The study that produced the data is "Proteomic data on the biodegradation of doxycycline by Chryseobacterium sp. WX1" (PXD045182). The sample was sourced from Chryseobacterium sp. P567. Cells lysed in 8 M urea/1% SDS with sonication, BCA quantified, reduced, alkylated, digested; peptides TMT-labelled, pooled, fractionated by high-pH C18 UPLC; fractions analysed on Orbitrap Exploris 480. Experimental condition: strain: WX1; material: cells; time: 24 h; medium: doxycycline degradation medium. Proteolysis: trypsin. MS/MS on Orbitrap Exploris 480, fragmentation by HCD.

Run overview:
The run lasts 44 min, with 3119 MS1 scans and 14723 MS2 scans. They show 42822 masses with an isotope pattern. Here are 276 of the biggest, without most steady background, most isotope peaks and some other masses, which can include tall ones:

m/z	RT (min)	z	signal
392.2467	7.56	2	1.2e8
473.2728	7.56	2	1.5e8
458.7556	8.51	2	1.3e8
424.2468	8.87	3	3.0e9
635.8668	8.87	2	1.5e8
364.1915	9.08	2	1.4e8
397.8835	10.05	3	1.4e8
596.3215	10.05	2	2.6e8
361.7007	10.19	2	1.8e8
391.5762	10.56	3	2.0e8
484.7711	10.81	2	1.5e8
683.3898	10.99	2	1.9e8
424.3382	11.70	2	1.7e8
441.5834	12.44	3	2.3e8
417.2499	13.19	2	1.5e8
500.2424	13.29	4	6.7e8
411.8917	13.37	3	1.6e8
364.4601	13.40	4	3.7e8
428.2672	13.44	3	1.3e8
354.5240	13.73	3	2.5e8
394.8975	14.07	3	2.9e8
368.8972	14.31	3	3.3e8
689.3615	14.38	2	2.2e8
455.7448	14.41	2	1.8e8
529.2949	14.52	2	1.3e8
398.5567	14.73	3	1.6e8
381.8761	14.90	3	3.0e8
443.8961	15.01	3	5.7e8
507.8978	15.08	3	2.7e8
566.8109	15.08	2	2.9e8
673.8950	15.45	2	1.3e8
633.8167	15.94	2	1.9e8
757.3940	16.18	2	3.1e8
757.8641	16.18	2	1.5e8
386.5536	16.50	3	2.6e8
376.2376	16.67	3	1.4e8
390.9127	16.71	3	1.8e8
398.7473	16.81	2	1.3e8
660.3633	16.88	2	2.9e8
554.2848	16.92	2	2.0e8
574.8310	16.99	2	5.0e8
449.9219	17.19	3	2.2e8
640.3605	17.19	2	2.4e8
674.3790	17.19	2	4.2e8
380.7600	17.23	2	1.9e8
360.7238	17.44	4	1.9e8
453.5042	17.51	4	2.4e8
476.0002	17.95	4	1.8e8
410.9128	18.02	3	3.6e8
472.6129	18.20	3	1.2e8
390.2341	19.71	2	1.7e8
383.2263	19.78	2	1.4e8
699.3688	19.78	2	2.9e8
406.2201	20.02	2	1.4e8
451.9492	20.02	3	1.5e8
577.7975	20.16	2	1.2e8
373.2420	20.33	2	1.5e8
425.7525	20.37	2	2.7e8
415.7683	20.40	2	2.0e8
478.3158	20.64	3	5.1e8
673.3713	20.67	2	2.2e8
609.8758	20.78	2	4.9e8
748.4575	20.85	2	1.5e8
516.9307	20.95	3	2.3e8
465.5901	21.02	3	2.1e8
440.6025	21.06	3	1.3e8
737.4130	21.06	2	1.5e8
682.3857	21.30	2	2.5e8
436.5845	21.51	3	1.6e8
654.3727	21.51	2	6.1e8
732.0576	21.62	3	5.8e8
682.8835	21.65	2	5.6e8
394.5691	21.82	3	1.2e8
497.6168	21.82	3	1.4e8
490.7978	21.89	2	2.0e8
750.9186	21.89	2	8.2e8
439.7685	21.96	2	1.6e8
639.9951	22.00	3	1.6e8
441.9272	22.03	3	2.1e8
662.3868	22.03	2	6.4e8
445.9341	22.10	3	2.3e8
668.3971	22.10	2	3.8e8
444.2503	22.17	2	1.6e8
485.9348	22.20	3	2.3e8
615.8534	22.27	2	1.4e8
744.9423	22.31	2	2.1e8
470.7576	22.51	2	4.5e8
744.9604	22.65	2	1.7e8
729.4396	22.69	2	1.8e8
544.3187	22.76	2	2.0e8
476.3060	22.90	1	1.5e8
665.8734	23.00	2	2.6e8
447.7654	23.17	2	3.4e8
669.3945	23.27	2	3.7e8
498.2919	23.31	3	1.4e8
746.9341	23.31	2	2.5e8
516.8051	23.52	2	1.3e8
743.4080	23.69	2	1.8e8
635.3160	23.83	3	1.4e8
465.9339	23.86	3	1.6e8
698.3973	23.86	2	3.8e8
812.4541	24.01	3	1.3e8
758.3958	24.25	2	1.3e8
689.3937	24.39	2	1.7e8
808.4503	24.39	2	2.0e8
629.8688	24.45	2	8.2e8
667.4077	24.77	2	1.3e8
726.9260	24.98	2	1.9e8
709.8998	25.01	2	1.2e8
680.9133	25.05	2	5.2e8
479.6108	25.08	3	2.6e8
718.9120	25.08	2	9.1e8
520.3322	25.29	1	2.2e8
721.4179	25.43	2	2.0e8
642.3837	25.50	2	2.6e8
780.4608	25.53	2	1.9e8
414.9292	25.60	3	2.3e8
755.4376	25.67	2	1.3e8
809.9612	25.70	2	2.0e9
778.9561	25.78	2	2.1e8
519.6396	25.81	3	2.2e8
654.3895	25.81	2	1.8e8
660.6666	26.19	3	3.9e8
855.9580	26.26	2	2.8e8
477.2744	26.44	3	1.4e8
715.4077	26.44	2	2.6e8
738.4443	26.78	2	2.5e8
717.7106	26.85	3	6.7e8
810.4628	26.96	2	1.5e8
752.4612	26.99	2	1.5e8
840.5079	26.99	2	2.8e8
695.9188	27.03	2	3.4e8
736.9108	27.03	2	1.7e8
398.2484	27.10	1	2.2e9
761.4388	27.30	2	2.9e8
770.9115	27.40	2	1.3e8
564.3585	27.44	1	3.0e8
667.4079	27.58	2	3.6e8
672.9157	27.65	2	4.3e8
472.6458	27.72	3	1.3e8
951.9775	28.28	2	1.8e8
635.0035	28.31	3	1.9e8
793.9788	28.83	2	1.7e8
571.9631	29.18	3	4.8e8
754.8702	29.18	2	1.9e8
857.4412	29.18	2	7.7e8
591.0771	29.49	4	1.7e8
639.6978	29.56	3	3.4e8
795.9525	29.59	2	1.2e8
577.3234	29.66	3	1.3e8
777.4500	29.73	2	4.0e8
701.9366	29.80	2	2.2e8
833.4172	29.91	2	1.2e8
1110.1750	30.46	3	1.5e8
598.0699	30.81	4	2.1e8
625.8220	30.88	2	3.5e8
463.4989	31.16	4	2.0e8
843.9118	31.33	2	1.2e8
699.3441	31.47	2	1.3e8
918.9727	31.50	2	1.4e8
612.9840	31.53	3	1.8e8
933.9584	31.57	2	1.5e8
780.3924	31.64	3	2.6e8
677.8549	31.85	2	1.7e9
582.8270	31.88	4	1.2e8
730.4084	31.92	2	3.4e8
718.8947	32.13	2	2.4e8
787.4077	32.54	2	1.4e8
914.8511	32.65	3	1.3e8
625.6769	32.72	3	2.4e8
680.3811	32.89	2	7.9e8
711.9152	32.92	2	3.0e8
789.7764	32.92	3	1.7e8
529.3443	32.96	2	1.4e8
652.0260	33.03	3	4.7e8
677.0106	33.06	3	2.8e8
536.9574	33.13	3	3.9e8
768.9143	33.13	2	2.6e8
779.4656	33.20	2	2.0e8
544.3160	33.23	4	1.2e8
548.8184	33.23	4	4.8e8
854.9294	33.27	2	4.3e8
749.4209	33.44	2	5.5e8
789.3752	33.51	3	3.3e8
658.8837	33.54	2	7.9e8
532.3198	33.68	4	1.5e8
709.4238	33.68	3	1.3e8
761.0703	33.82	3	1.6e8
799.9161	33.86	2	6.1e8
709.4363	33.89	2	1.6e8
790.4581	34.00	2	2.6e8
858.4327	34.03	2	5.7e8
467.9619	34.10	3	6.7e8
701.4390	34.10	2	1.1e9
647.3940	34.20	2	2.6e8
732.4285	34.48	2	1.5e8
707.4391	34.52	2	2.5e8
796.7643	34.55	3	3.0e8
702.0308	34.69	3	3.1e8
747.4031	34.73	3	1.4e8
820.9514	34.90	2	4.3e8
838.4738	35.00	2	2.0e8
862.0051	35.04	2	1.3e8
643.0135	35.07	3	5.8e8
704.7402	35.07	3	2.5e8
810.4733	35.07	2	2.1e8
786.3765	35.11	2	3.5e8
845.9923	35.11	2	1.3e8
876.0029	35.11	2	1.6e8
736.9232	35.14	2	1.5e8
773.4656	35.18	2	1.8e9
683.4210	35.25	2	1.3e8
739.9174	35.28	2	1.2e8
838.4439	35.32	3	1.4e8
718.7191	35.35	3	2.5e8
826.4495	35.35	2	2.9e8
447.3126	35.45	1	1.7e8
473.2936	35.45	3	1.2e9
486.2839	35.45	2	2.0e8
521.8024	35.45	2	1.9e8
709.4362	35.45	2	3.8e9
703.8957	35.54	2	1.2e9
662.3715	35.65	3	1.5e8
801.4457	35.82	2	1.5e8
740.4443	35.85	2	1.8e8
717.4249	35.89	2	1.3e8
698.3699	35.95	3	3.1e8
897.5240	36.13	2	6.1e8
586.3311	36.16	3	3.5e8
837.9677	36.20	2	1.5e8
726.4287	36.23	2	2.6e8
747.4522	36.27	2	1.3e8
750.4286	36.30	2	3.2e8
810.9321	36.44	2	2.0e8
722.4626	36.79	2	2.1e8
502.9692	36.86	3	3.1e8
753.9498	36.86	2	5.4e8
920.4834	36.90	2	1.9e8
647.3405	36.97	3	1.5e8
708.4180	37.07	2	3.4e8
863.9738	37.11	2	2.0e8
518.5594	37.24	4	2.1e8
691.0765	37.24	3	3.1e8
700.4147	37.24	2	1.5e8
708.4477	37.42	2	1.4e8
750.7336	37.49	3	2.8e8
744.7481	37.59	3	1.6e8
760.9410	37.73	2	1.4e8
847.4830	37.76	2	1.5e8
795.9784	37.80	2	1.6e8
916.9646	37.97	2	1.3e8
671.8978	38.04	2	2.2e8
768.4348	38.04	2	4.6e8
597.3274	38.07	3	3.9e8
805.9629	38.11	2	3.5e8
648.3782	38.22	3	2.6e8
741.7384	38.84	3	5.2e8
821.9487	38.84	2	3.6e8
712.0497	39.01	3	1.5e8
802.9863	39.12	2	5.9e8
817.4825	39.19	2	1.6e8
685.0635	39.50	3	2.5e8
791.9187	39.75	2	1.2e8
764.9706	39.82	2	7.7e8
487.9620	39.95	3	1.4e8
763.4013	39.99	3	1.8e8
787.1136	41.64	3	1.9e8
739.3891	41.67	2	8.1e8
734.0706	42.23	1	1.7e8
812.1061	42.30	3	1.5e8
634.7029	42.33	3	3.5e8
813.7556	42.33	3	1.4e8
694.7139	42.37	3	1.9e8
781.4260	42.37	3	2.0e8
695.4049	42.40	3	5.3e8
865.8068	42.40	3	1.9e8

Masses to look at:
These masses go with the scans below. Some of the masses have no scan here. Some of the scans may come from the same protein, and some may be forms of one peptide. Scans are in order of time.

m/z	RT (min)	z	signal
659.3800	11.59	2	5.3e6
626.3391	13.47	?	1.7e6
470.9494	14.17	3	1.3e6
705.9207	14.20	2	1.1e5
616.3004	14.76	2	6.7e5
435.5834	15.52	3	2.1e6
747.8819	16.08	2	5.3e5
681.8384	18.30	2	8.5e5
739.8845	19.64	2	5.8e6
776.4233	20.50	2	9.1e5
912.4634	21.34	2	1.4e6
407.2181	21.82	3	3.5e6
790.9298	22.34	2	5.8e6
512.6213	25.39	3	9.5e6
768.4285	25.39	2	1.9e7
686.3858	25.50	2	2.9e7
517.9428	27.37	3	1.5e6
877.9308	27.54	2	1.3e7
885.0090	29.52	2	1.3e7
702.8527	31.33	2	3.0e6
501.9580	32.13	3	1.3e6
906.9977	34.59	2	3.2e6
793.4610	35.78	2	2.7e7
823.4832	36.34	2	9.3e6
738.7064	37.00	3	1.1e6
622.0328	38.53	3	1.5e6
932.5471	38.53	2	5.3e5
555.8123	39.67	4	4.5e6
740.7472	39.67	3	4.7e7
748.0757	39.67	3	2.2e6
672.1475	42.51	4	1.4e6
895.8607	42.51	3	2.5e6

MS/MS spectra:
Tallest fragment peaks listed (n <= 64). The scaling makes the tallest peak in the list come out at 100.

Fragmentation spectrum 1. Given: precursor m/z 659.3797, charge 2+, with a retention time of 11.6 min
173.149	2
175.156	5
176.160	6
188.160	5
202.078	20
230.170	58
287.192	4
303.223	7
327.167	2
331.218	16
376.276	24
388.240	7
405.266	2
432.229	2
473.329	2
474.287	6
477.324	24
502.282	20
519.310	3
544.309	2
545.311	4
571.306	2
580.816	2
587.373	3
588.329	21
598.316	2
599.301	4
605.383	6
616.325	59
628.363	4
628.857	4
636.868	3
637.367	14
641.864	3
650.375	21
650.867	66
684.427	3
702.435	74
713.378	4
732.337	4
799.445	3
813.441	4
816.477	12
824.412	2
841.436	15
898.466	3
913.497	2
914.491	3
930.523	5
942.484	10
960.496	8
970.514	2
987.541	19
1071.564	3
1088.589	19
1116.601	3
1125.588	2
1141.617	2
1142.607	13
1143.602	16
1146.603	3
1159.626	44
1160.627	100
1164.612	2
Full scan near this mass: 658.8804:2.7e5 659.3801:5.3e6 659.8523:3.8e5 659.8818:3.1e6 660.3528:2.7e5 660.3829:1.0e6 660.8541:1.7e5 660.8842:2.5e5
Labelled peaks: 702.435 -> y4; 650.867 -> precursor-NH3++; 616.325 -> b4; 230.170 -> cleaved tag; 477.324 -> y2; 376.276 -> y1; 588.329 -> a4; 650.375 -> precursor-H2O++; 502.282 -> b3; 987.541 -> y7; 331.218 -> b1; 841.436 -> b6; 816.477 -> y5; 942.484 -> b7; 303.223 -> a1; 388.240 -> b2; 474.287 -> a3; 605.383 -> y3; 930.523 -> y6; 713.378 -> b5; 599.301 -> b4-NH3; 813.441 -> a6; 914.491 -> a7; 799.445 -> y5-NH3; 587.373 -> y3-H2O; 684.427 -> y4-H2O; 824.412 -> b6-NH3; 327.167 -> int(PQT); 970.514 -> y7-NH3; 598.316 -> b4-H2O; 913.497 -> y6-NH3
Match: (+229.16)-TGNNPQTK(+229.16) [99%]
Protein: Deoxyguanosinetriphosphate triphosphohydrolase (EU348_08215, A0A411DU02, Chryseobacterium indologenes)

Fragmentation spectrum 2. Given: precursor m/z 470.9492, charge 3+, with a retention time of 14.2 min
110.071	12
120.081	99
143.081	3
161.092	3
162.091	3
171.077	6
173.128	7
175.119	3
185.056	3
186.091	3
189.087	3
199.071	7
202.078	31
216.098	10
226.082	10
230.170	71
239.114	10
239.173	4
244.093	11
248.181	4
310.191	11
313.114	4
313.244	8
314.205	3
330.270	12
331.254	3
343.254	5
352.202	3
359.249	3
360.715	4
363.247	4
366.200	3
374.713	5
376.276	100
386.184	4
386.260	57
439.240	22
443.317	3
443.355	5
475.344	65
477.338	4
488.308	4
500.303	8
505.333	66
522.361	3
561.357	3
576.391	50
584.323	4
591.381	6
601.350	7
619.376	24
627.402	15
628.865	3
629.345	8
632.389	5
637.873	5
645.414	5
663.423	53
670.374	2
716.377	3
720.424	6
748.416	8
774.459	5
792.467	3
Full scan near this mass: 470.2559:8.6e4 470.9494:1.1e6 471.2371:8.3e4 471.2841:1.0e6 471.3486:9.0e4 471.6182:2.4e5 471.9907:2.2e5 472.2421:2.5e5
Labelled peaks: 376.276 -> y1; 120.081 -> F immonium; 230.170 -> cleaved tag; 505.333 -> b2; 475.344 -> y2; 663.423 -> y4; 576.391 -> y3; 619.376 -> b3; 244.093 -> int(NE); 310.191 -> b3++; 226.082 -> int(NE-H2O); 216.098 -> int(NE-CO); 748.416 -> b4; 601.350 -> int(K(+229.16)NE); 720.424 -> a4; 591.381 -> a3; 171.077 -> int(ST-H2O); 632.389 -> y7++; 374.713 -> b4++; 645.414 -> y4-H2O; 774.459 -> y5-H2O; 488.308 -> b2-NH3; 477.338 -> a2; 161.092 -> int(ST-CO); 792.467 -> y5; 189.087 -> int(ST); 359.249 -> y1-NH3; 366.200 -> b4-NH3++
Match: FK(+229.16)NESTVK(+229.16) [99%]
Protein: DUF2723 domain-containing protein (EU348_11280, A0A411DN68, Chryseobacterium indologenes)

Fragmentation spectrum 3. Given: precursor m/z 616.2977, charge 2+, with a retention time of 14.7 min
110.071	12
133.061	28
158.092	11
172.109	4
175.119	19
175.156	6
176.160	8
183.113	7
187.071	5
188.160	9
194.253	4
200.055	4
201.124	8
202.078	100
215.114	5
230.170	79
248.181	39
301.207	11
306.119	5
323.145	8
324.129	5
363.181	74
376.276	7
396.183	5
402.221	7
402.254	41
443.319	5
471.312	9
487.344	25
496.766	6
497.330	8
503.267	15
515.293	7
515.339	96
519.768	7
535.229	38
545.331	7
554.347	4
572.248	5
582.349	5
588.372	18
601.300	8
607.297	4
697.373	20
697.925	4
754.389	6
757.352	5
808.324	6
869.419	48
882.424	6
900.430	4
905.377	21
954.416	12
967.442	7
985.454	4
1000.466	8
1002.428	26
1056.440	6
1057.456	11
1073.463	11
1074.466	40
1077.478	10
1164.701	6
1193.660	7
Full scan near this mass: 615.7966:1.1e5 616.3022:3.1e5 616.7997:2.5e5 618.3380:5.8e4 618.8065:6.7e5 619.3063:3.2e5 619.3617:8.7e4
Labelled peaks: 230.170 -> cleaved tag; 363.181 -> y3; 869.419 -> b7; 535.229 -> y5; 905.377 -> y9; 697.373 -> b5; 175.119 -> y1; 158.092 -> y1-NH3; 1000.466 -> b8; 754.389 -> b6; 808.324 -> y8; 215.114 -> y2-NH3; 582.349 -> b4; 554.347 -> a4; 607.297 -> precursor-H2O++
Match: (+229.16)-PPSADGDMGR [99%]
Protein: DUF2723 domain-containing protein (EU348_11280, A0A411DN68, Chryseobacterium indologenes)

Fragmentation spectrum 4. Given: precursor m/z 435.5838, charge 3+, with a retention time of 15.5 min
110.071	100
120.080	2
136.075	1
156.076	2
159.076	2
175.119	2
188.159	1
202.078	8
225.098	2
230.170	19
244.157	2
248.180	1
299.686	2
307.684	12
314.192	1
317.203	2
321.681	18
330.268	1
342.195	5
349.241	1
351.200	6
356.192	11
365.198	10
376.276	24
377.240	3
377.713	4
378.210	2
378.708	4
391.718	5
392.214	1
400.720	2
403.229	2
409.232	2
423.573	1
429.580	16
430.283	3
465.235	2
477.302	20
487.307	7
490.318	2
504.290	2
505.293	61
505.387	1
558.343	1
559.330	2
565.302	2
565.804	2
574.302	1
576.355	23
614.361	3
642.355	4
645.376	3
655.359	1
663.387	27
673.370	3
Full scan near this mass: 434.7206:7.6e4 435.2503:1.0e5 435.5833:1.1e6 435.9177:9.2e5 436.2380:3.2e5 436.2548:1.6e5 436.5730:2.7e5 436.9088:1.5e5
Labelled peaks: 110.071 -> H immonium; 505.293 -> b3; 663.387 -> y4; 376.276 -> y1; 576.355 -> y3; 477.302 -> a3; 230.170 -> cleaved tag; 321.681 -> b4++; 429.580 -> precursor-H2O+++; 356.192 -> b5-H2O++; 365.198 -> b5++; 487.307 -> y2-H2O; 642.355 -> b4; 645.376 -> y4-H2O; 614.361 -> a4; 377.240 -> b1; 225.098 -> int(HS); 244.157 -> y2-H2O++; 400.720 -> b6++; 159.076 -> int(SA); 559.330 -> y3-NH3; 120.080 -> F immonium; 465.235 -> b7++; 558.343 -> y3-H2O; 392.214 -> y5-NH3++; 349.241 -> a1
Match: (+229.16)-FGAHSAEK(+229.16) [98%]
Protein: 1,4-alpha-glucan branching enzyme GlgB (glgB, A0A411DKY0, Chryseobacterium indologenes)

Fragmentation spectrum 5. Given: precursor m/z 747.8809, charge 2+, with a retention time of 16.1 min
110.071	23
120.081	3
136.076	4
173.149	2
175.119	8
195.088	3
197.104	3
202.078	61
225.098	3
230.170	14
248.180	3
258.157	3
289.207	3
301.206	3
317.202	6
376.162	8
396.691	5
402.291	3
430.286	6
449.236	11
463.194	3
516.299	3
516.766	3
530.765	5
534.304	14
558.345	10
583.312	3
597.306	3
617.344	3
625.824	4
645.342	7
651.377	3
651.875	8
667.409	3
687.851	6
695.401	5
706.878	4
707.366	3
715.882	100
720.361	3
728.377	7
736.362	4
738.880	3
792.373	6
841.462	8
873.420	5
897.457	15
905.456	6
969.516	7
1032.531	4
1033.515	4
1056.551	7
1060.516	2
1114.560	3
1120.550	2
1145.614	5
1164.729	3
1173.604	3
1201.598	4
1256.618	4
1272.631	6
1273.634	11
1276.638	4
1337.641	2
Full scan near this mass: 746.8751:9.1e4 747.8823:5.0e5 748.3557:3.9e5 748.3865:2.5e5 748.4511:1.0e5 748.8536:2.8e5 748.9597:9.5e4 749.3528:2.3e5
Labelled peaks: 715.882 -> precursor-CH4SO++; 110.071 -> H immonium; 897.457 -> b6; 230.170 -> cleaved tag; 534.304 -> y4-CH4SO; 449.236 -> b6++; 558.345 -> b3; 175.119 -> y1; 317.202 -> b1; 430.286 -> b2; 530.765 -> b7++; 695.401 -> b4; 1145.614 -> a8; 873.420 -> y7-CH4SO; 1032.531 -> a7; 136.076 -> Y immonium; 736.362 -> y6-CH4SO; 1114.560 -> y9-CH4SO; 1173.604 -> b8; 258.157 -> y2-CH4SO; 738.880 -> precursor-H2O++; 402.291 -> a2; 667.409 -> a4; 289.207 -> a1; 1060.516 -> b7
Match: (+229.16)-SLQHSDYIM(+15.99)R [99%]
Protein: Cell division protein FtsA (ftsA, A0A411DSB3, Chryseobacterium indologenes)

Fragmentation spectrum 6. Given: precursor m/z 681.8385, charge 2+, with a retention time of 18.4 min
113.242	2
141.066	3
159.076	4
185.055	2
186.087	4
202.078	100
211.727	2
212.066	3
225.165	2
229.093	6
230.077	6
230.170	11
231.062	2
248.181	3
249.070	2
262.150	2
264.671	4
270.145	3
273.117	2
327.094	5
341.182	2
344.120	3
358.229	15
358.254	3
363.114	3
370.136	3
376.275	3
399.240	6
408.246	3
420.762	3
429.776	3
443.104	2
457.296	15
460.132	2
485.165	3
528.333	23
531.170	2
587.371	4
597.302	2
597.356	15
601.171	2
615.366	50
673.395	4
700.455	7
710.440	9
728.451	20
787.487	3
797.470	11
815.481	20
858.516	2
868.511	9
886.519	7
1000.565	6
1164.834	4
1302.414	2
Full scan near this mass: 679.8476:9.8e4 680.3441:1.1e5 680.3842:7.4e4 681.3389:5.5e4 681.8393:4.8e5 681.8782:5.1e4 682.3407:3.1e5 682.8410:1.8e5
Labelled peaks: 615.366 -> b4; 528.333 -> b3; 728.451 -> b5; 815.481 -> b6; 457.296 -> b2; 358.229 -> b1; 597.356 -> b4-H2O; 797.470 -> b6-H2O; 230.170 -> cleaved tag; 710.440 -> b5-H2O; 868.511 -> b7-H2O; 700.455 -> a5; 886.519 -> b7; 1000.565 -> b8; 229.093 -> int(NN); 230.077 -> int(ND); 587.371 -> a4; 186.087 -> int(AN); 159.076 -> int(AS); 787.487 -> a6; 141.066 -> int(AS-H2O); 363.114 -> y3; 344.120 -> int(NND); 460.132 -> y4-NH3; 249.070 -> y2; 231.062 -> y2-H2O; 273.117 -> int(SAN); 531.170 -> y5-NH3
Match: (+229.16)-QVASISANNDD [99%]
Protein: Chaperonin GroEL (groL, A0A411DKB4, Chryseobacterium indologenes)

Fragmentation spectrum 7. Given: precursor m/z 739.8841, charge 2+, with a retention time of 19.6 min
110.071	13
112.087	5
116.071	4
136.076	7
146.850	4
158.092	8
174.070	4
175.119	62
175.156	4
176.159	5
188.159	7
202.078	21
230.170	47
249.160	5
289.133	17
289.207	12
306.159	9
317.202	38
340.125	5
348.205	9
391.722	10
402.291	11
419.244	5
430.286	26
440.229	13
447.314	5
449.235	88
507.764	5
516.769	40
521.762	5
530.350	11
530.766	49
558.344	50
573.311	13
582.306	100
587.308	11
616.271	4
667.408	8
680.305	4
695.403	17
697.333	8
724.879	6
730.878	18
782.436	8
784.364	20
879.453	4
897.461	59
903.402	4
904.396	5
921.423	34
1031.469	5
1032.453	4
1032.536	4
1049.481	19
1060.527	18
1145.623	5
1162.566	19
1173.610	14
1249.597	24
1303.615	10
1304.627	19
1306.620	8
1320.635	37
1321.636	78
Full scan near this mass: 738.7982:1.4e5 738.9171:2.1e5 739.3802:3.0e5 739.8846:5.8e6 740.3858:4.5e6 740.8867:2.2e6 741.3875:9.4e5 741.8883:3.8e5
Compared with scan 5, this peptide measures about 15.99 Da lighter. Recurring here: scan 5's b3, b4, b6, b6++, b7, b7++, b8 and y1.
Labelled peaks: 582.306 -> y4; 449.235 -> b6++; 175.119 -> y1; 897.461 -> b6; 558.344 -> b3; 530.766 -> b7++; 230.170 -> cleaved tag; 317.202 -> b1; 921.423 -> y7; 430.286 -> b2; 784.364 -> y6; 1049.481 -> y8; 1162.566 -> y9; 730.878 -> precursor-H2O++; 1060.527 -> b7; 695.403 -> b4; 289.133 -> y2-NH3; 1173.610 -> b8; 440.229 -> b6-H2O++; 110.071 -> H immonium; 289.207 -> a1; 402.291 -> a2; 587.308 -> b8++; 530.350 -> a3; 391.722 -> b5++; 306.159 -> y2; 158.092 -> y1-NH3; 782.436 -> b5; 667.408 -> a4; 697.333 -> y5; 136.076 -> Y immonium; 521.762 -> b7-H2O++; 419.244 -> y3; 1031.469 -> y8-H2O; 112.087 -> R-NH3 immonium; 340.125 -> int(HSD); 904.396 -> y7-NH3; 879.453 -> b6-H2O; 1032.453 -> y8-NH3; 1032.536 -> a7; 680.305 -> y5-NH3
Match: (+229.16)-SLQHSDYIMR [99%]
Protein: Cell division protein FtsA (ftsA, A0A411DSB3, Chryseobacterium indologenes)

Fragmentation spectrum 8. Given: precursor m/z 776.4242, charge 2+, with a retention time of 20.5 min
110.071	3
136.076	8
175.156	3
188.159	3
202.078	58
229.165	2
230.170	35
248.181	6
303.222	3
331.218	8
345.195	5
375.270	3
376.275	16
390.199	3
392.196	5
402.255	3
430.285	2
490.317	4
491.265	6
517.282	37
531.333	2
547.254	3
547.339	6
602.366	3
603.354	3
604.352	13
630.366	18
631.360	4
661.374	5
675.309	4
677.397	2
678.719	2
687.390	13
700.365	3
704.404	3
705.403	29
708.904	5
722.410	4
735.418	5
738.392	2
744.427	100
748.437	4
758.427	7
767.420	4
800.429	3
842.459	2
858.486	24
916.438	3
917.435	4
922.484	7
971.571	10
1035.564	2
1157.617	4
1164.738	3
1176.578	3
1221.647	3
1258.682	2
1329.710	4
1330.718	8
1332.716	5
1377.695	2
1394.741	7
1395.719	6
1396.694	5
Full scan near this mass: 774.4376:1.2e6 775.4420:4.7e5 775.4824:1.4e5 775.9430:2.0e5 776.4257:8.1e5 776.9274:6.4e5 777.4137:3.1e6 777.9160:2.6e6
Labelled peaks: 744.427 -> precursor-CH4SO++; 517.282 -> b3; 230.170 -> cleaved tag; 858.486 -> y6-CH4SO; 630.366 -> b4; 376.275 -> y1; 971.571 -> y7-CH4SO; 331.218 -> b1; 922.484 -> y6; 767.420 -> precursor-H2O++; 490.317 -> y2; 303.222 -> a1; 402.255 -> b2; 1221.647 -> y9; 1176.578 -> b9; 1035.564 -> y7; 738.392 -> y4
Match: (+229.16)-TADIPSTM(+15.99)NK(+229.16) [99%]
Protein: TetR/AcrR family transcriptional regulator (EU348_06040, A0A411DK80, Chryseobacterium indologenes)

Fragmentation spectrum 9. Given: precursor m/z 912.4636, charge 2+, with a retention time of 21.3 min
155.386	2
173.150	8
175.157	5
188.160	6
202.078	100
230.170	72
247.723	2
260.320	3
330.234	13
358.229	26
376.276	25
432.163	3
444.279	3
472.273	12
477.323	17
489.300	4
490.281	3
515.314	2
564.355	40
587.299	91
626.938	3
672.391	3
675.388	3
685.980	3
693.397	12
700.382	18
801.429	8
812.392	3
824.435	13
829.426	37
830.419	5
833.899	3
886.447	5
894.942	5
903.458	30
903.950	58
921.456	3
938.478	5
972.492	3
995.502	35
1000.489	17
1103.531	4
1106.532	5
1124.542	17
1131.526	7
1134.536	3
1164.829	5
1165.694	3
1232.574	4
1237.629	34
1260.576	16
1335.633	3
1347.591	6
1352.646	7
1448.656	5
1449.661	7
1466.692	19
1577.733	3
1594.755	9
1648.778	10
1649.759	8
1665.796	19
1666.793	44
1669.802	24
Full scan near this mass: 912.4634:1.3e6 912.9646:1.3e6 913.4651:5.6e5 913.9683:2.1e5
Labelled peaks: 587.299 -> b3; 230.170 -> cleaved tag; 903.950 -> precursor-NH3++; 564.355 -> y3; 829.426 -> b5; 995.502 -> y7; 1237.629 -> y9; 903.458 -> precursor-H2O++; 358.229 -> b1; 376.276 -> y1; 1466.692 -> y11; 700.382 -> b4; 477.323 -> y2; 1124.542 -> y8; 1000.489 -> b7; 1260.576 -> b9; 330.234 -> a1; 824.435 -> y5; 472.273 -> b2; 693.397 -> y4; 801.429 -> a5; 1131.526 -> b8; 1449.661 -> y11-NH3; 1352.646 -> y10; 1347.591 -> b10; 1106.532 -> y8-H2O; 886.447 -> b6; 1448.656 -> b11; 938.478 -> y6; 1103.531 -> a8; 1232.574 -> a9; 972.492 -> a7; 1335.633 -> y10-NH3; 921.456 -> y6-NH3; 444.279 -> a2; 672.391 -> a4; 812.392 -> b5-NH3; 675.388 -> y4-H2O
Match: (+229.16)-QNDLEGNMESTK(+229.16) [99%]
Protein: DUF2723 domain-containing protein (EU348_11280, A0A411DN68, Chryseobacterium indologenes)

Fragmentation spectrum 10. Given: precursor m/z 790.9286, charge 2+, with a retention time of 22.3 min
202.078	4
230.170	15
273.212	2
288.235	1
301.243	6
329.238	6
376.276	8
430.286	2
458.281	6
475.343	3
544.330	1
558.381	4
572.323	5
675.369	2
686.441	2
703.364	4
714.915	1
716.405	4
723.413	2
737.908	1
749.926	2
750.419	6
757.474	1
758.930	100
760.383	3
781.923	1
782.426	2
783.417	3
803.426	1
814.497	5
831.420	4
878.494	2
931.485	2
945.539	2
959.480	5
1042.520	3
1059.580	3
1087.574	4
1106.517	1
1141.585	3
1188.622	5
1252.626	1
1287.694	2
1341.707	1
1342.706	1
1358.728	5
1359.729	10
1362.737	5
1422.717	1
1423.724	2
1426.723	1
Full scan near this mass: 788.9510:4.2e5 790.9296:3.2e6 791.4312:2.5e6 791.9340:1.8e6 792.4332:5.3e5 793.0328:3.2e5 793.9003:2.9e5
Labelled peaks: 758.930 -> precursor-CH4SO++; 230.170 -> cleaved tag; 376.276 -> y1; 329.238 -> b1; 301.243 -> a1; 458.281 -> b2; 1188.622 -> y9-CH4SO; 814.497 -> y6-CH4SO; 572.323 -> b3; 959.480 -> b7; 831.420 -> b6; 703.364 -> b4; 558.381 -> y3-CH4SO; 760.383 -> b5; 1042.520 -> b8-CH4SO; 475.343 -> y2; 1059.580 -> y8-CH4SO; 1141.585 -> b9-CH4SO; 675.369 -> a4; 945.539 -> y7-CH4SO; 686.441 -> y4-CH4SO; 931.485 -> a7; 878.494 -> y6; 782.426 -> precursor-H2O++ M+1; 430.286 -> a2; 544.330 -> a3; 757.474 -> y5-CH4SO; 803.426 -> a6; 1252.626 -> y9; 1106.517 -> b8; 781.923 -> precursor-H2O++
Match: (+229.16)-VENMGAQM(+15.99)VK(+229.16) [99%]
Protein: Chaperonin GroEL (groL, A0A411DKB4, Chryseobacterium indologenes)

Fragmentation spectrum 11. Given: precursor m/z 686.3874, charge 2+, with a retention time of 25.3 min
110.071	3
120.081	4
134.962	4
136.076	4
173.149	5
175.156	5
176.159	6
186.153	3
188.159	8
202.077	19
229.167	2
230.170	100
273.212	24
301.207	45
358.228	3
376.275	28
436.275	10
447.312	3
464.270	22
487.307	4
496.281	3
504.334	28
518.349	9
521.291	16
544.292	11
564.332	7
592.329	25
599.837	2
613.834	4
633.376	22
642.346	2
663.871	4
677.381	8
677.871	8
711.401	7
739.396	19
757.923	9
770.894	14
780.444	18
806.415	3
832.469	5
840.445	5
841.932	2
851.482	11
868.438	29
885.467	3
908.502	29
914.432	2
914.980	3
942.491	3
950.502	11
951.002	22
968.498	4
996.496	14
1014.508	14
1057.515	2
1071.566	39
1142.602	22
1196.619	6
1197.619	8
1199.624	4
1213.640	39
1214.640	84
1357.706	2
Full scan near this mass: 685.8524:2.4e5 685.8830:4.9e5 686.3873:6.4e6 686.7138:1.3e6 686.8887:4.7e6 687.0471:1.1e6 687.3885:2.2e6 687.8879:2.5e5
Labelled peaks: 230.170 -> cleaved tag; 301.207 -> b1; 1071.566 -> y7; 868.438 -> b6; 908.502 -> y6; 504.334 -> y2; 376.275 -> y1; 592.329 -> b4; 273.212 -> a1; 464.270 -> b2; 633.376 -> y3; 739.396 -> b5; 780.444 -> y4; 521.291 -> b3; 996.496 -> b7; 851.482 -> y5; 436.275 -> a2; 677.871 -> precursor-NH3++; 677.381 -> precursor-H2O++; 564.332 -> a4; 711.401 -> a5; 840.445 -> a6; 120.081 -> F immonium; 136.076 -> Y immonium; 487.307 -> y2-NH3; 968.498 -> a7
Match: (+229.16)-AYGAFEQK(+229.16) [99%]
Protein: Cell division protein FtsA (ftsA, A0A411DSB3, Chryseobacterium indologenes)

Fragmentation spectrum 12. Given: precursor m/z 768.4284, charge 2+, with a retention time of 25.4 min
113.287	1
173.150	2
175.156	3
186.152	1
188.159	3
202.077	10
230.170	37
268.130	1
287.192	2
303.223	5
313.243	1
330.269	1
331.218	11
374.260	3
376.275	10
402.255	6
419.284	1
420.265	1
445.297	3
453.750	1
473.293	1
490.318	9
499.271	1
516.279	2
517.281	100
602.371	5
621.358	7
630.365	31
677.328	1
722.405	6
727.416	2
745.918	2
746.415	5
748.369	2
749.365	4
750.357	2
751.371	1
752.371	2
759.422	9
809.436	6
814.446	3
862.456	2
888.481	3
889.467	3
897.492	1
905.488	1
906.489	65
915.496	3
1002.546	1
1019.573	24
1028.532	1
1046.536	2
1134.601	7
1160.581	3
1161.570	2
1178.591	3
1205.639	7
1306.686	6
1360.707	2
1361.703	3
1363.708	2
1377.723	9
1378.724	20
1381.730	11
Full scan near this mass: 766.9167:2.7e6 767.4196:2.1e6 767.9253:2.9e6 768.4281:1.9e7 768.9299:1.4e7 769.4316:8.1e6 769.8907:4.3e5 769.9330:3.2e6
Compared with scan 8, this peptide measures about 15.99 Da lighter. Recurring here: that scan's b1, b2, b3, b4, y1 and y2. Moved by the same mass: scan 8's b9 to 1160.581, y4 to 722.405, y6 to 906.489, y7 to 1019.573, y9 to 1205.639.
Labelled peaks: 517.281 -> b3; 906.489 -> y6; 230.170 -> cleaved tag; 630.365 -> b4; 1019.573 -> y7; 331.218 -> b1; 376.275 -> y1; 490.318 -> y2; 759.422 -> precursor-H2O++; 1205.639 -> y9; 621.358 -> y3; 1134.601 -> y8; 809.436 -> y5; 402.255 -> b2; 722.405 -> y4; 602.371 -> a4; 303.223 -> a1; 888.481 -> y6-H2O; 1160.581 -> b9; 915.496 -> b7; 889.467 -> y6-NH3; 814.446 -> b6; 374.260 -> a2; 1046.536 -> b8; 727.416 -> b5; 897.492 -> b7-H2O; 1028.532 -> b8-H2O; 453.750 -> y6++; 473.293 -> y2-NH3; 499.271 -> b3-H2O; 1002.546 -> y7-NH3
Match: (+229.16)-TADIPSTMNK(+229.16) [99%]
Protein: TetR/AcrR family transcriptional regulator (EU348_06040, A0A411DK80, Chryseobacterium indologenes)

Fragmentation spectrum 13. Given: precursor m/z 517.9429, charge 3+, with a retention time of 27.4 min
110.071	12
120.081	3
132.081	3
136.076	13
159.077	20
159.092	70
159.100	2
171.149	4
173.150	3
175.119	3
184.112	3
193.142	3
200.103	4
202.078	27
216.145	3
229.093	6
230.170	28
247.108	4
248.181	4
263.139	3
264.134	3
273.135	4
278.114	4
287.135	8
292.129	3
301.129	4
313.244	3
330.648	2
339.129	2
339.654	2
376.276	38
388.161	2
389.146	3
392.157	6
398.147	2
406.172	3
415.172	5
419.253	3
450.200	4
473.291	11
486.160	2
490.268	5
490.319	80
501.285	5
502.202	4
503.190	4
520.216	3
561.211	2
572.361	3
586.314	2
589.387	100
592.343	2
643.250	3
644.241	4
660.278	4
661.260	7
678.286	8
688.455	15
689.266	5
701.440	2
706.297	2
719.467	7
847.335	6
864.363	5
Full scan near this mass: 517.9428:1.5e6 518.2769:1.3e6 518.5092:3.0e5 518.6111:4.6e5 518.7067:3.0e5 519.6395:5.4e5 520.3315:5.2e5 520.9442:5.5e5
Labelled peaks: 589.387 -> y3; 490.319 -> y2; 159.092 -> W immonium; 376.276 -> y1; 230.170 -> cleaved tag; 159.077 -> b2; 688.455 -> y4; 136.076 -> Y immonium; 473.291 -> y2-NH3; 287.135 -> b3; 678.286 -> b6; 661.260 -> b6-NH3; 229.093 -> int(NN); 847.335 -> b7-NH3; 392.157 -> int(YNN); 415.172 -> int(NNW); 864.363 -> b7; 450.200 -> b4; 278.114 -> int(YN); 660.278 -> b6-H2O; 200.103 -> int(AQ); 273.135 -> int(NW-CO); 301.129 -> int(NW); 572.361 -> y3-NH3; 406.172 -> int(QYN); 292.129 -> int(QY); 520.216 -> int(QYNN); 264.134 -> int(QY-CO)
Match: SAQYNNWVVNK(+229.16) [99%]
Protein: DUF1572 domain-containing protein (EU348_01275, A0A411DHK4, Chryseobacterium indologenes)

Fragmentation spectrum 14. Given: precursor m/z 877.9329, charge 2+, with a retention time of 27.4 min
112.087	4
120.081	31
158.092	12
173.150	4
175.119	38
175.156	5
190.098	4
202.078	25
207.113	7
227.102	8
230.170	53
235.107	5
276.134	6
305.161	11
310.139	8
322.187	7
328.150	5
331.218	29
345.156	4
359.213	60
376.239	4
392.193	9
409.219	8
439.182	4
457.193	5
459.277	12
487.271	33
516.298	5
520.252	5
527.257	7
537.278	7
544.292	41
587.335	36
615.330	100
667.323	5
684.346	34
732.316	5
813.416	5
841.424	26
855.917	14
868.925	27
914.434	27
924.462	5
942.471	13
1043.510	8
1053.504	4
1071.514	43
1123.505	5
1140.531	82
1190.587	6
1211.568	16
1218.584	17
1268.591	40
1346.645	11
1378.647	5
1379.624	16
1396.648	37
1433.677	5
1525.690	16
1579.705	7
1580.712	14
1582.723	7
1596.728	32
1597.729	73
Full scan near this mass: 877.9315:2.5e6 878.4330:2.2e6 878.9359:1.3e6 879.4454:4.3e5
Labelled peaks: 615.330 -> b4; 1140.531 -> y9; 359.213 -> b1; 230.170 -> cleaved tag; 1071.514 -> b8; 544.292 -> b3; 1268.591 -> y11; 175.119 -> y1; 1396.648 -> y12; 587.335 -> a4; 684.346 -> y5; 487.271 -> b2; 120.081 -> F immonium; 331.218 -> a1; 868.925 -> precursor-H2O++; 914.434 -> y7; 841.424 -> b6; 1218.584 -> b9; 1211.568 -> y10; 1379.624 -> y12-NH3; 942.471 -> b7; 459.277 -> a2; 158.092 -> y1-NH3; 1346.645 -> b10; 305.161 -> y2-NH3; 392.193 -> y3-NH3; 310.139 -> int(PET-H2O); 409.219 -> y3; 227.102 -> int(PE); 207.113 -> int(SF-CO); 322.187 -> y2; 537.278 -> y4; 276.134 -> int(FQ); 1190.587 -> a9; 924.462 -> b7-H2O; 732.316 -> int(PETEFQ); 1123.505 -> y9-NH3; 1378.647 -> y12-H2O; 516.298 -> a3; 328.150 -> int(PET); 520.252 -> y4-NH3; 1433.677 -> b11; 235.107 -> int(SF); 667.323 -> y5-NH3; 457.193 -> int(PETE); 1053.504 -> b8-H2O; 112.087 -> R-NH3 immonium
Match: (+229.16)-EQGAPETEFQSFR [99%]
Protein: DUF2723 domain-containing protein (EU348_11280, A0A411DN68, Chryseobacterium indologenes)

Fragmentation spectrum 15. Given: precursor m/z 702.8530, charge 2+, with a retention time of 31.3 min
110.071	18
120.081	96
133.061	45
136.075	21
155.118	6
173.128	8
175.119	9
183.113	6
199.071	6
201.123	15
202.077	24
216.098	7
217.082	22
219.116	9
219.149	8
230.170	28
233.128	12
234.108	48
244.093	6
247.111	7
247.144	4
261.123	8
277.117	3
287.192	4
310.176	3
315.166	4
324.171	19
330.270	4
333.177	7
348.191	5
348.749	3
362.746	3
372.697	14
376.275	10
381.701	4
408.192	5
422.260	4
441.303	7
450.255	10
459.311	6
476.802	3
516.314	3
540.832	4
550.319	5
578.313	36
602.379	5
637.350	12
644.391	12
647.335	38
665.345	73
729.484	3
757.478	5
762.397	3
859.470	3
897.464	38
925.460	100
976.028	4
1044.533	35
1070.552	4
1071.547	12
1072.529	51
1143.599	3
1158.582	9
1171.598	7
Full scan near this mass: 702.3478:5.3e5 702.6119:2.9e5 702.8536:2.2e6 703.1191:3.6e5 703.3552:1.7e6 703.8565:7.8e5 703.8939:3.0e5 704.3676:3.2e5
Labelled peaks: 925.460 -> b6; 120.081 -> F immonium; 665.345 -> b4; 1072.529 -> b7; 234.108 -> y2; 133.061 -> y1; 647.335 -> b4-H2O; 897.464 -> a6; 578.313 -> b3; 1044.533 -> a7; 230.170 -> cleaved tag; 217.082 -> y2-NH3; 136.075 -> Y immonium; 201.123 -> int(VT); 233.128 -> int(PY-CO); 637.350 -> a4; 450.255 -> b2; 261.123 -> int(PY); 219.149 -> int(FV-CO); 173.128 -> int(VT-CO); 1171.598 -> b8; 216.098 -> y2-H2O; 333.177 -> y3; 183.113 -> int(VT-H2O); 550.319 -> a3; 348.191 -> int(FVT); 408.192 -> int(PYF); 422.260 -> a2; 247.144 -> int(FV); 315.166 -> y3-H2O; 287.192 -> b1; 1143.599 -> a8; 762.397 -> b5
Match: (+229.16)-GYQSPYFVTN [99%]
Protein: Chaperonin GroEL (groL, A0A411DKB4, Chryseobacterium indologenes)

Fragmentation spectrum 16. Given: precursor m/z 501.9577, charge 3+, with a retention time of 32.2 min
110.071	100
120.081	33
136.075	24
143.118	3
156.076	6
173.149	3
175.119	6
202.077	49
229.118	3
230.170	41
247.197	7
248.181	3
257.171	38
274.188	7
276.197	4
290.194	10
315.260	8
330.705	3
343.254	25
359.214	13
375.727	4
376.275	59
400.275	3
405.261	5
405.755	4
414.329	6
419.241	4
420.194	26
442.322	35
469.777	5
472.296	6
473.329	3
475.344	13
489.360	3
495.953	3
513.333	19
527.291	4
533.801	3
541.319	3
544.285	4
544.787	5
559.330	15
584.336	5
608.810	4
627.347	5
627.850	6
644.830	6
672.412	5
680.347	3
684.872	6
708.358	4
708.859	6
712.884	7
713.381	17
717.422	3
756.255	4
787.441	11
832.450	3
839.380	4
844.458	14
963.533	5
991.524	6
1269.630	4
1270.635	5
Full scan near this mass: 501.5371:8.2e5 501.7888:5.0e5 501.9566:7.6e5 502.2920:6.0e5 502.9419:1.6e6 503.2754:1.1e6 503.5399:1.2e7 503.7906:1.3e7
Labelled peaks: 110.071 -> H immonium; 376.275 -> y1; 230.170 -> cleaved tag; 257.171 -> y2++; 120.081 -> F immonium; 513.333 -> y2; 559.330 -> b3; 844.458 -> b6; 359.214 -> b1; 787.441 -> b5; 472.296 -> b2; 991.524 -> b7; 672.412 -> b4; 963.533 -> a7; 541.319 -> b3-H2O; 330.705 -> y3++; 832.450 -> y5; 495.953 -> precursor-H2O+++; 717.422 -> y4; 229.118 -> int(LD)
Match: (+229.16)-EISLDGFHK(+229.16) [99%]
Protein: TetR/AcrR family transcriptional regulator (EU348_06040, A0A411DK80, Chryseobacterium indologenes)

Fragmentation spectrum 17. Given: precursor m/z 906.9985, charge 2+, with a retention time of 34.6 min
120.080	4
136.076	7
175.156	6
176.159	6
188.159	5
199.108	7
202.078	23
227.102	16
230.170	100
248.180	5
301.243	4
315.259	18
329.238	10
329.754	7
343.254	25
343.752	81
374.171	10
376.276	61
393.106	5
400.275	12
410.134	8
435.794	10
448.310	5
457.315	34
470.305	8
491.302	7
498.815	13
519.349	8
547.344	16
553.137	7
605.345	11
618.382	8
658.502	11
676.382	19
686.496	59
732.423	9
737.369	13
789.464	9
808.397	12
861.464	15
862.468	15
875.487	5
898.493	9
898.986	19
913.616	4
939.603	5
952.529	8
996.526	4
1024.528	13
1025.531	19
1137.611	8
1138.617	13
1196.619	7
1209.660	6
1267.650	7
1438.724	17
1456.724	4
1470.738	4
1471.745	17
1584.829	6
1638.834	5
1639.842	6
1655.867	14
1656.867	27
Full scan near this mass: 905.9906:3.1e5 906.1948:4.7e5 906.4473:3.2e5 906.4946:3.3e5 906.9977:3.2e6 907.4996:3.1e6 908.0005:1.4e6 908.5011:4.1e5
Labelled peaks: 230.170 -> cleaved tag; 376.276 -> y1; 343.254 -> b1; 676.382 -> y4; 315.259 -> a1; 547.344 -> b3; 862.468 -> b6 M+1; 861.464 -> b6; 1024.528 -> b7; 400.275 -> b2; 605.345 -> y3; 789.464 -> y5; 732.423 -> b5; 618.382 -> b4; 1137.611 -> b8; 519.349 -> a3; 952.529 -> y6; 136.076 -> Y immonium; 491.302 -> y2; 1470.738 -> y11; 120.080 -> F immonium
Match: (+229.16)-IGFANEYIANDK(+229.16) [99%]
Protein: Cell division protein FtsA (ftsA, A0A411DSB3, Chryseobacterium indologenes)

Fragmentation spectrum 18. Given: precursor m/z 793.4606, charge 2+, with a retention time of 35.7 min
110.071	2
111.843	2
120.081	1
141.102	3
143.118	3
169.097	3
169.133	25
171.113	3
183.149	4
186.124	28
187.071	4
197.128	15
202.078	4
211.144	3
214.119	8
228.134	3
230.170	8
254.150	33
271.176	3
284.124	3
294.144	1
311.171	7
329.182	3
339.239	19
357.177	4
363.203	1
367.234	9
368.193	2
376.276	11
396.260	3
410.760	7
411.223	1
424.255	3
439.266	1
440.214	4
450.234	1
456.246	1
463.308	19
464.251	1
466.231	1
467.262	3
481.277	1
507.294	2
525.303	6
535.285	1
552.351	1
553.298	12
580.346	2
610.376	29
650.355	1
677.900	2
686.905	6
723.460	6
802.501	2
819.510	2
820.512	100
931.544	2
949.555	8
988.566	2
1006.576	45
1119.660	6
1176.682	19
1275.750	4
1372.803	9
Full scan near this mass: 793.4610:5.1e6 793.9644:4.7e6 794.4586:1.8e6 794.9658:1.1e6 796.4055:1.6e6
Labelled peaks: 820.512 -> y5; 1006.576 -> y7; 254.150 -> int(PVG); 610.376 -> y3; 186.124 -> a2; 169.133 -> int(VP-CO); 1176.682 -> y9; 463.308 -> y2; 197.128 -> int(VP); 553.298 -> int(PVGIGE); 376.276 -> y1; 367.234 -> int(PVGI); 1372.803 -> y11; 230.170 -> cleaved tag; 949.555 -> y6; 214.119 -> b2; 311.171 -> b3; 686.905 -> y11++; 1119.660 -> y8; 723.460 -> y4; 183.149 -> int(PI-CO); 187.071 -> int(GE); 1275.750 -> y10; 357.177 -> int(GIGE); 211.144 -> int(PI); 424.255 -> int(PVGIG); 143.118 -> int(GI-CO); 171.113 -> int(GI); 284.124 -> int(GEP); 228.134 -> int(GIG); 467.262 -> b5; 931.544 -> y6-H2O; 988.566 -> y7-H2O; 802.501 -> y5-H2O; 580.346 -> b6; 677.900 -> y11-H2O++; 552.351 -> a6; 450.234 -> b5-NH3; 120.081 -> F immonium; 294.144 -> b3-NH3; 439.266 -> a5
Match: NVPVGIGEPIFSK(+229.16) [99%]
Protein: Chorismate synthase (aroC, A0A411DKH2, Chryseobacterium indologenes)

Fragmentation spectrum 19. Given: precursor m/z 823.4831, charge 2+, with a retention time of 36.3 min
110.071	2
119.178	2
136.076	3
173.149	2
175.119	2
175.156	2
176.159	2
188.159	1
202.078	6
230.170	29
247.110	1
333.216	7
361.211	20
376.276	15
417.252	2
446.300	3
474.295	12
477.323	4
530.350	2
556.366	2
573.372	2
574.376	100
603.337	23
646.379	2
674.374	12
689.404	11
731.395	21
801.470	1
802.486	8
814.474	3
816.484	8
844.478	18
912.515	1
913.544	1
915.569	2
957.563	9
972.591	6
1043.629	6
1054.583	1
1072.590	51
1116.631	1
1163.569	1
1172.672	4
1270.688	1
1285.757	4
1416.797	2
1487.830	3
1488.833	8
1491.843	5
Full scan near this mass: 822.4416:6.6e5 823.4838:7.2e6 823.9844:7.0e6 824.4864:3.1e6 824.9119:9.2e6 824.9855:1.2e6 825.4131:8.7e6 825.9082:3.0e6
Labelled peaks: 574.376 -> y3; 1072.590 -> b8; 230.170 -> cleaved tag; 603.337 -> b3; 731.395 -> b5; 361.211 -> b1; 844.478 -> b6; 376.276 -> y1; 474.295 -> b2; 674.374 -> b4; 689.404 -> y4; 957.563 -> b7; 802.486 -> y5; 816.484 -> a6; 333.216 -> a1; 972.591 -> y7; 1043.629 -> y8; 1172.672 -> y9; 1285.757 -> y10; 477.323 -> y2; 814.474 -> precursor-H2O++; 446.300 -> a2; 646.379 -> a4; 915.569 -> y6; 556.366 -> y3-H2O; 1054.583 -> b8-H2O; 1270.688 -> b10
Match: (+229.16)-MLEAGIIDPTK(+229.16) [99%]
Protein: Chaperonin GroEL (groL, A0A411DKB4, Chryseobacterium indologenes)

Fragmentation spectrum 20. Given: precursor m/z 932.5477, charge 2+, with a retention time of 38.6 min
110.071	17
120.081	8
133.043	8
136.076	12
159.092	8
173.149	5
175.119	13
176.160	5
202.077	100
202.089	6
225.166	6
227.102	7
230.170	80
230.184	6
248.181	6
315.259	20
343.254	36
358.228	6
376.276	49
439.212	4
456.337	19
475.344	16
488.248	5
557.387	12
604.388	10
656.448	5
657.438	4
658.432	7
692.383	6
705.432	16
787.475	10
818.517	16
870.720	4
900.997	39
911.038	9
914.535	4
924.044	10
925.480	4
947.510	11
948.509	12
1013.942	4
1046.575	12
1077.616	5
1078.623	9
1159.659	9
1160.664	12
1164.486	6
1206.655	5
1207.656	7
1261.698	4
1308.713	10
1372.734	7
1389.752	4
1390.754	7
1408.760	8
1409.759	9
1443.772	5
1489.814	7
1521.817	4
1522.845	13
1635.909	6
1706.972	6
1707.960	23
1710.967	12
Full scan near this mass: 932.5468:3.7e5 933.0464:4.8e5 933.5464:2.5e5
Labelled peaks: 230.170 -> cleaved tag; 376.276 -> y1; 343.254 -> b1; 315.259 -> a1; 456.337 -> b2; 475.344 -> y2; 818.517 -> y5; 705.432 -> y4; 1160.664 -> b8 M+1; 948.509 -> b6 M+1; 1046.575 -> b7; 557.387 -> b3; 947.510 -> b6; 787.475 -> b5; 604.388 -> y3; 1409.759 -> y10 M+1; 1159.659 -> b8; 133.043 -> C(cam) immonium; 1408.760 -> y10; 658.432 -> b4; 1207.656 -> y8 M+1; 1390.754 -> y10-H2O; 1206.655 -> y8; 1077.616 -> y7; 1389.752 -> b10
Match: (+229.16)-LLTTEC(+57.02)VITEVK(+229.16) [99%]
Protein: Chaperonin GroEL (groL, A0A411DKB4, Chryseobacterium indologenes)

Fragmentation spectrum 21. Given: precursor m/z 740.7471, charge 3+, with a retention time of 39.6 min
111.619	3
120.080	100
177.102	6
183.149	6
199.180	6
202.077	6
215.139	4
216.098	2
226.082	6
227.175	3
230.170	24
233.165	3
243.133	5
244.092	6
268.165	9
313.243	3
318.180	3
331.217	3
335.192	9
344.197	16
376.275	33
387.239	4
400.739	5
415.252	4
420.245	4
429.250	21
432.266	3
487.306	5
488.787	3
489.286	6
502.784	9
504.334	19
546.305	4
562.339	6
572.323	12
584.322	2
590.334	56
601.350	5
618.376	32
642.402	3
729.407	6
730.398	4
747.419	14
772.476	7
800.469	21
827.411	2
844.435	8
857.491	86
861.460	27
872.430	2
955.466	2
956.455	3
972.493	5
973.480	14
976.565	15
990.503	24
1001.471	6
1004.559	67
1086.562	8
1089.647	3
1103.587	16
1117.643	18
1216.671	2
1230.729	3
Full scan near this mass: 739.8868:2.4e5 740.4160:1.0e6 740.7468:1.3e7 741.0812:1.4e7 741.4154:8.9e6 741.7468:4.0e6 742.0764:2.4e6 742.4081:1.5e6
Labelled peaks: 120.080 -> F immonium; 857.491 -> b7; 1004.559 -> b8; 590.334 -> b4; 376.275 -> y1; 618.376 -> y3; 861.460 -> y5; 990.503 -> y6; 230.170 -> cleaved tag; 800.469 -> b6; 504.334 -> y2; 1117.643 -> b9; 1103.587 -> y7; 976.565 -> a8; 973.480 -> y6-NH3; 747.419 -> y4; 572.323 -> b4-H2O; 268.165 -> int(PIG); 844.435 -> y5-NH3; 1086.562 -> y7-NH3; 772.476 -> a6; 489.286 -> b3; 199.180 -> int(II-CO); 729.407 -> y4-H2O; 244.092 -> int(EN); 562.339 -> a4; 226.082 -> int(EN-H2O); 487.306 -> y2-NH3; 972.493 -> y6-H2O; 601.350 -> y3-NH3; 243.133 -> int(IE); 730.398 -> y4-NH3; 215.139 -> int(IE-CO); 318.180 -> int(IGF); 1230.729 -> b10; 227.175 -> int(II); 432.266 -> b2; 331.217 -> b1; 1089.647 -> a9; 1216.671 -> y8; 216.098 -> int(EN-CO)
Match: (+229.16)-TTGTPIGFIIENENQK(+229.16) [99%]
Protein: Chorismate synthase (aroC, A0A411DKH2, Chryseobacterium indologenes)

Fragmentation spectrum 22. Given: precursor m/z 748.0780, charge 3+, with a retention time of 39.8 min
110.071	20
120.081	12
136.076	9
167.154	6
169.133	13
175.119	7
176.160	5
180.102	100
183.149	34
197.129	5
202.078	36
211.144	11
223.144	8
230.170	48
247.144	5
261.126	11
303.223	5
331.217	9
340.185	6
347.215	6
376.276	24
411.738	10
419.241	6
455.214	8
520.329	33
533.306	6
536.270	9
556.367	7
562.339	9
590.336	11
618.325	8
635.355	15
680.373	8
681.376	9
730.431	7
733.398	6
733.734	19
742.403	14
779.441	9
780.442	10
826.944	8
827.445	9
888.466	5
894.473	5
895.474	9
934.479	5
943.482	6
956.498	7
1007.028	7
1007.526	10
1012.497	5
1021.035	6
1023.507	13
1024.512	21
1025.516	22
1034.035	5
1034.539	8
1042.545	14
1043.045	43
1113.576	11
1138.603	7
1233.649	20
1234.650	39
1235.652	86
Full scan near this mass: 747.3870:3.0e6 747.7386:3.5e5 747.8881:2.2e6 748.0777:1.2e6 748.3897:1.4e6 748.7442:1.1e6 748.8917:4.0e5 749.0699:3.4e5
Labelled peaks: none
Match: unassigned

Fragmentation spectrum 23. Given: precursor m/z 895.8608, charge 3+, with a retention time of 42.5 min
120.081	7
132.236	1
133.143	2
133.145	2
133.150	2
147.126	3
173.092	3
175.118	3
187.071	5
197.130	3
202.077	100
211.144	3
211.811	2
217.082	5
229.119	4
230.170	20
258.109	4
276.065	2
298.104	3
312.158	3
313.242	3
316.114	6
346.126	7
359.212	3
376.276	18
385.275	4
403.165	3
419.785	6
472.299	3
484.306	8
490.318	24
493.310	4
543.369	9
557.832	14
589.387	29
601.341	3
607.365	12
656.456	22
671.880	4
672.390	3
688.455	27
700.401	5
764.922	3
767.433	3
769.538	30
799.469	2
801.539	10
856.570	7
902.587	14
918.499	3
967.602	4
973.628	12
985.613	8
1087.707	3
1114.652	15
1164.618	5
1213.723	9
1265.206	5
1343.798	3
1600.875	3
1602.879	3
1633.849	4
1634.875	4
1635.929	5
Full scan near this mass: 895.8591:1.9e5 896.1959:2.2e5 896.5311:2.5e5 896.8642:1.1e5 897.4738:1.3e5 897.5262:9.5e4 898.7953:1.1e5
Labelled peaks: 769.538 -> b5; 589.387 -> y3; 688.455 -> y4; 490.318 -> y2; 656.456 -> b4; 230.170 -> cleaved tag; 376.276 -> y1; 1114.652 -> b8; 902.587 -> y6; 973.628 -> y7; 801.539 -> y5; 543.369 -> b3; 1213.723 -> b9; 985.613 -> b7; 346.126 -> int(SEE); 856.570 -> b6; 316.114 -> int(EGE); 187.071 -> int(EG); 217.082 -> int(SE); 258.109 -> int(GEA); 967.602 -> b7-H2O; 229.119 -> int(EV); 1343.798 -> y11; 298.104 -> int(EGE-H2O); 173.092 -> int(AT)
Match: (+229.16)-SLLIISEEVEGEALATLVVNK(+229.16) [99%]
Protein: Chaperonin GroEL (groL, A0A411DKB4, Chryseobacterium indologenes)

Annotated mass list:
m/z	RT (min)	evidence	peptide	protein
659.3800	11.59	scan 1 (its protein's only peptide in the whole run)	(+229.16)-TGNNPQTK(+229.16)	Deoxyguanosinetriphosphate triphosphohydrolase (A0A411DU02) (rests on one peptide)
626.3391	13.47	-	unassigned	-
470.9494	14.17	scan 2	FK(+229.16)NESTVK(+229.16)	DUF2723 domain-containing protein (A0A411DN68)
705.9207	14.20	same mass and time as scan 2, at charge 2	FK(+229.16)NESTVK(+229.16)	DUF2723 domain-containing protein (A0A411DN68)
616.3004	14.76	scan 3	(+229.16)-PPSADGDMGR	DUF2723 domain-containing protein (A0A411DN68)
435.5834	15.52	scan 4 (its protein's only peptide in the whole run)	(+229.16)-FGAHSAEK(+229.16)	glgB (rests on one peptide)
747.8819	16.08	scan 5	(+229.16)-SLQHSDYIM(+15.99)R	ftsA
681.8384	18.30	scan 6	(+229.16)-QVASISANNDD	groL
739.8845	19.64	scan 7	(+229.16)-SLQHSDYIMR	ftsA
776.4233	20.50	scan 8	(+229.16)-TADIPSTM(+15.99)NK(+229.16)	TetR/AcrR family transcriptional regulator (A0A411DK80)
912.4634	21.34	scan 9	(+229.16)-QNDLEGNMESTK(+229.16)	DUF2723 domain-containing protein (A0A411DN68)
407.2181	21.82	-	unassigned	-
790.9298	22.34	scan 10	(+229.16)-VENMGAQM(+15.99)VK(+229.16)	groL
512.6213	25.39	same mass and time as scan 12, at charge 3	(+229.16)-TADIPSTMNK(+229.16)	TetR/AcrR family transcriptional regulator (A0A411DK80)
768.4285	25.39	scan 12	(+229.16)-TADIPSTMNK(+229.16)	TetR/AcrR family transcriptional regulator (A0A411DK80)
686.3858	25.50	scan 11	(+229.16)-AYGAFEQK(+229.16)	ftsA
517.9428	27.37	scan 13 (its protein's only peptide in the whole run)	SAQYNNWVVNK(+229.16)	DUF1572 domain-containing protein (A0A411DHK4) (rests on one peptide)
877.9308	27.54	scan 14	(+229.16)-EQGAPETEFQSFR	DUF2723 domain-containing protein (A0A411DN68)
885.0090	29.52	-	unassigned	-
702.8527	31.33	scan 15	(+229.16)-GYQSPYFVTN	groL
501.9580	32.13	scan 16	(+229.16)-EISLDGFHK(+229.16)	TetR/AcrR family transcriptional regulator (A0A411DK80)
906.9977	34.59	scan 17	(+229.16)-IGFANEYIANDK(+229.16)	ftsA
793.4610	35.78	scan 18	NVPVGIGEPIFSK(+229.16)	aroC
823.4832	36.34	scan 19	(+229.16)-MLEAGIIDPTK(+229.16)	groL
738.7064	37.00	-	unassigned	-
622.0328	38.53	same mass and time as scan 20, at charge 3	(+229.16)-LLTTEC(+57.02)VITEVK(+229.16)	groL
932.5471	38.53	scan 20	(+229.16)-LLTTEC(+57.02)VITEVK(+229.16)	groL
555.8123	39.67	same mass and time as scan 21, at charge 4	(+229.16)-TTGTPIGFIIENENQK(+229.16)	aroC
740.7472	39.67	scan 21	(+229.16)-TTGTPIGFIIENENQK(+229.16)	aroC
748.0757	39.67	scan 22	unassigned	-
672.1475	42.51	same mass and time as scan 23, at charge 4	(+229.16)-SLLIISEEVEGEALATLVVNK(+229.16)	groL
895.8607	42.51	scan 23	(+229.16)-SLLIISEEVEGEALATLVVNK(+229.16)	groL

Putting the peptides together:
- Scans 2, 3, 9 and 14: 4 peptides of DUF2723 domain-containing protein (EU348_11280, A0A411DN68, Chryseobacterium indologenes). These scans cover residues 509-520, 545-552, 772-784 and 923-932 of its 1161 residues.
- Scans 5, 7, 11 and 17: 3 peptides of Cell division protein FtsA (ftsA, A0A411DSB3, Chryseobacterium indologenes). These scans cover residues 87-96, 313-320 and 353-364 of its 461 residues.
- Scans 6, 10, 15, 19, 20 and 23: 6 peptides of Chaperonin GroEL (groL, A0A411DKB4, Chryseobacterium indologenes). These scans cover residues 65-74, 146-156, 198-207, 246-266, 488-498 and 514-525 of its 541 residues.
- Scans 8, 12 and 16: 2 peptides of TetR/AcrR family transcriptional regulator (EU348_06040, A0A411DK80, Chryseobacterium indologenes). These scans cover residues 63-71 and 175-184 of its 198 residues.
- Scans 18 and 21: 2 peptides of Chorismate synthase (aroC, A0A411DKH2, Chryseobacterium indologenes). These scans cover residues 75-90 and 213-225 of its 356 residues.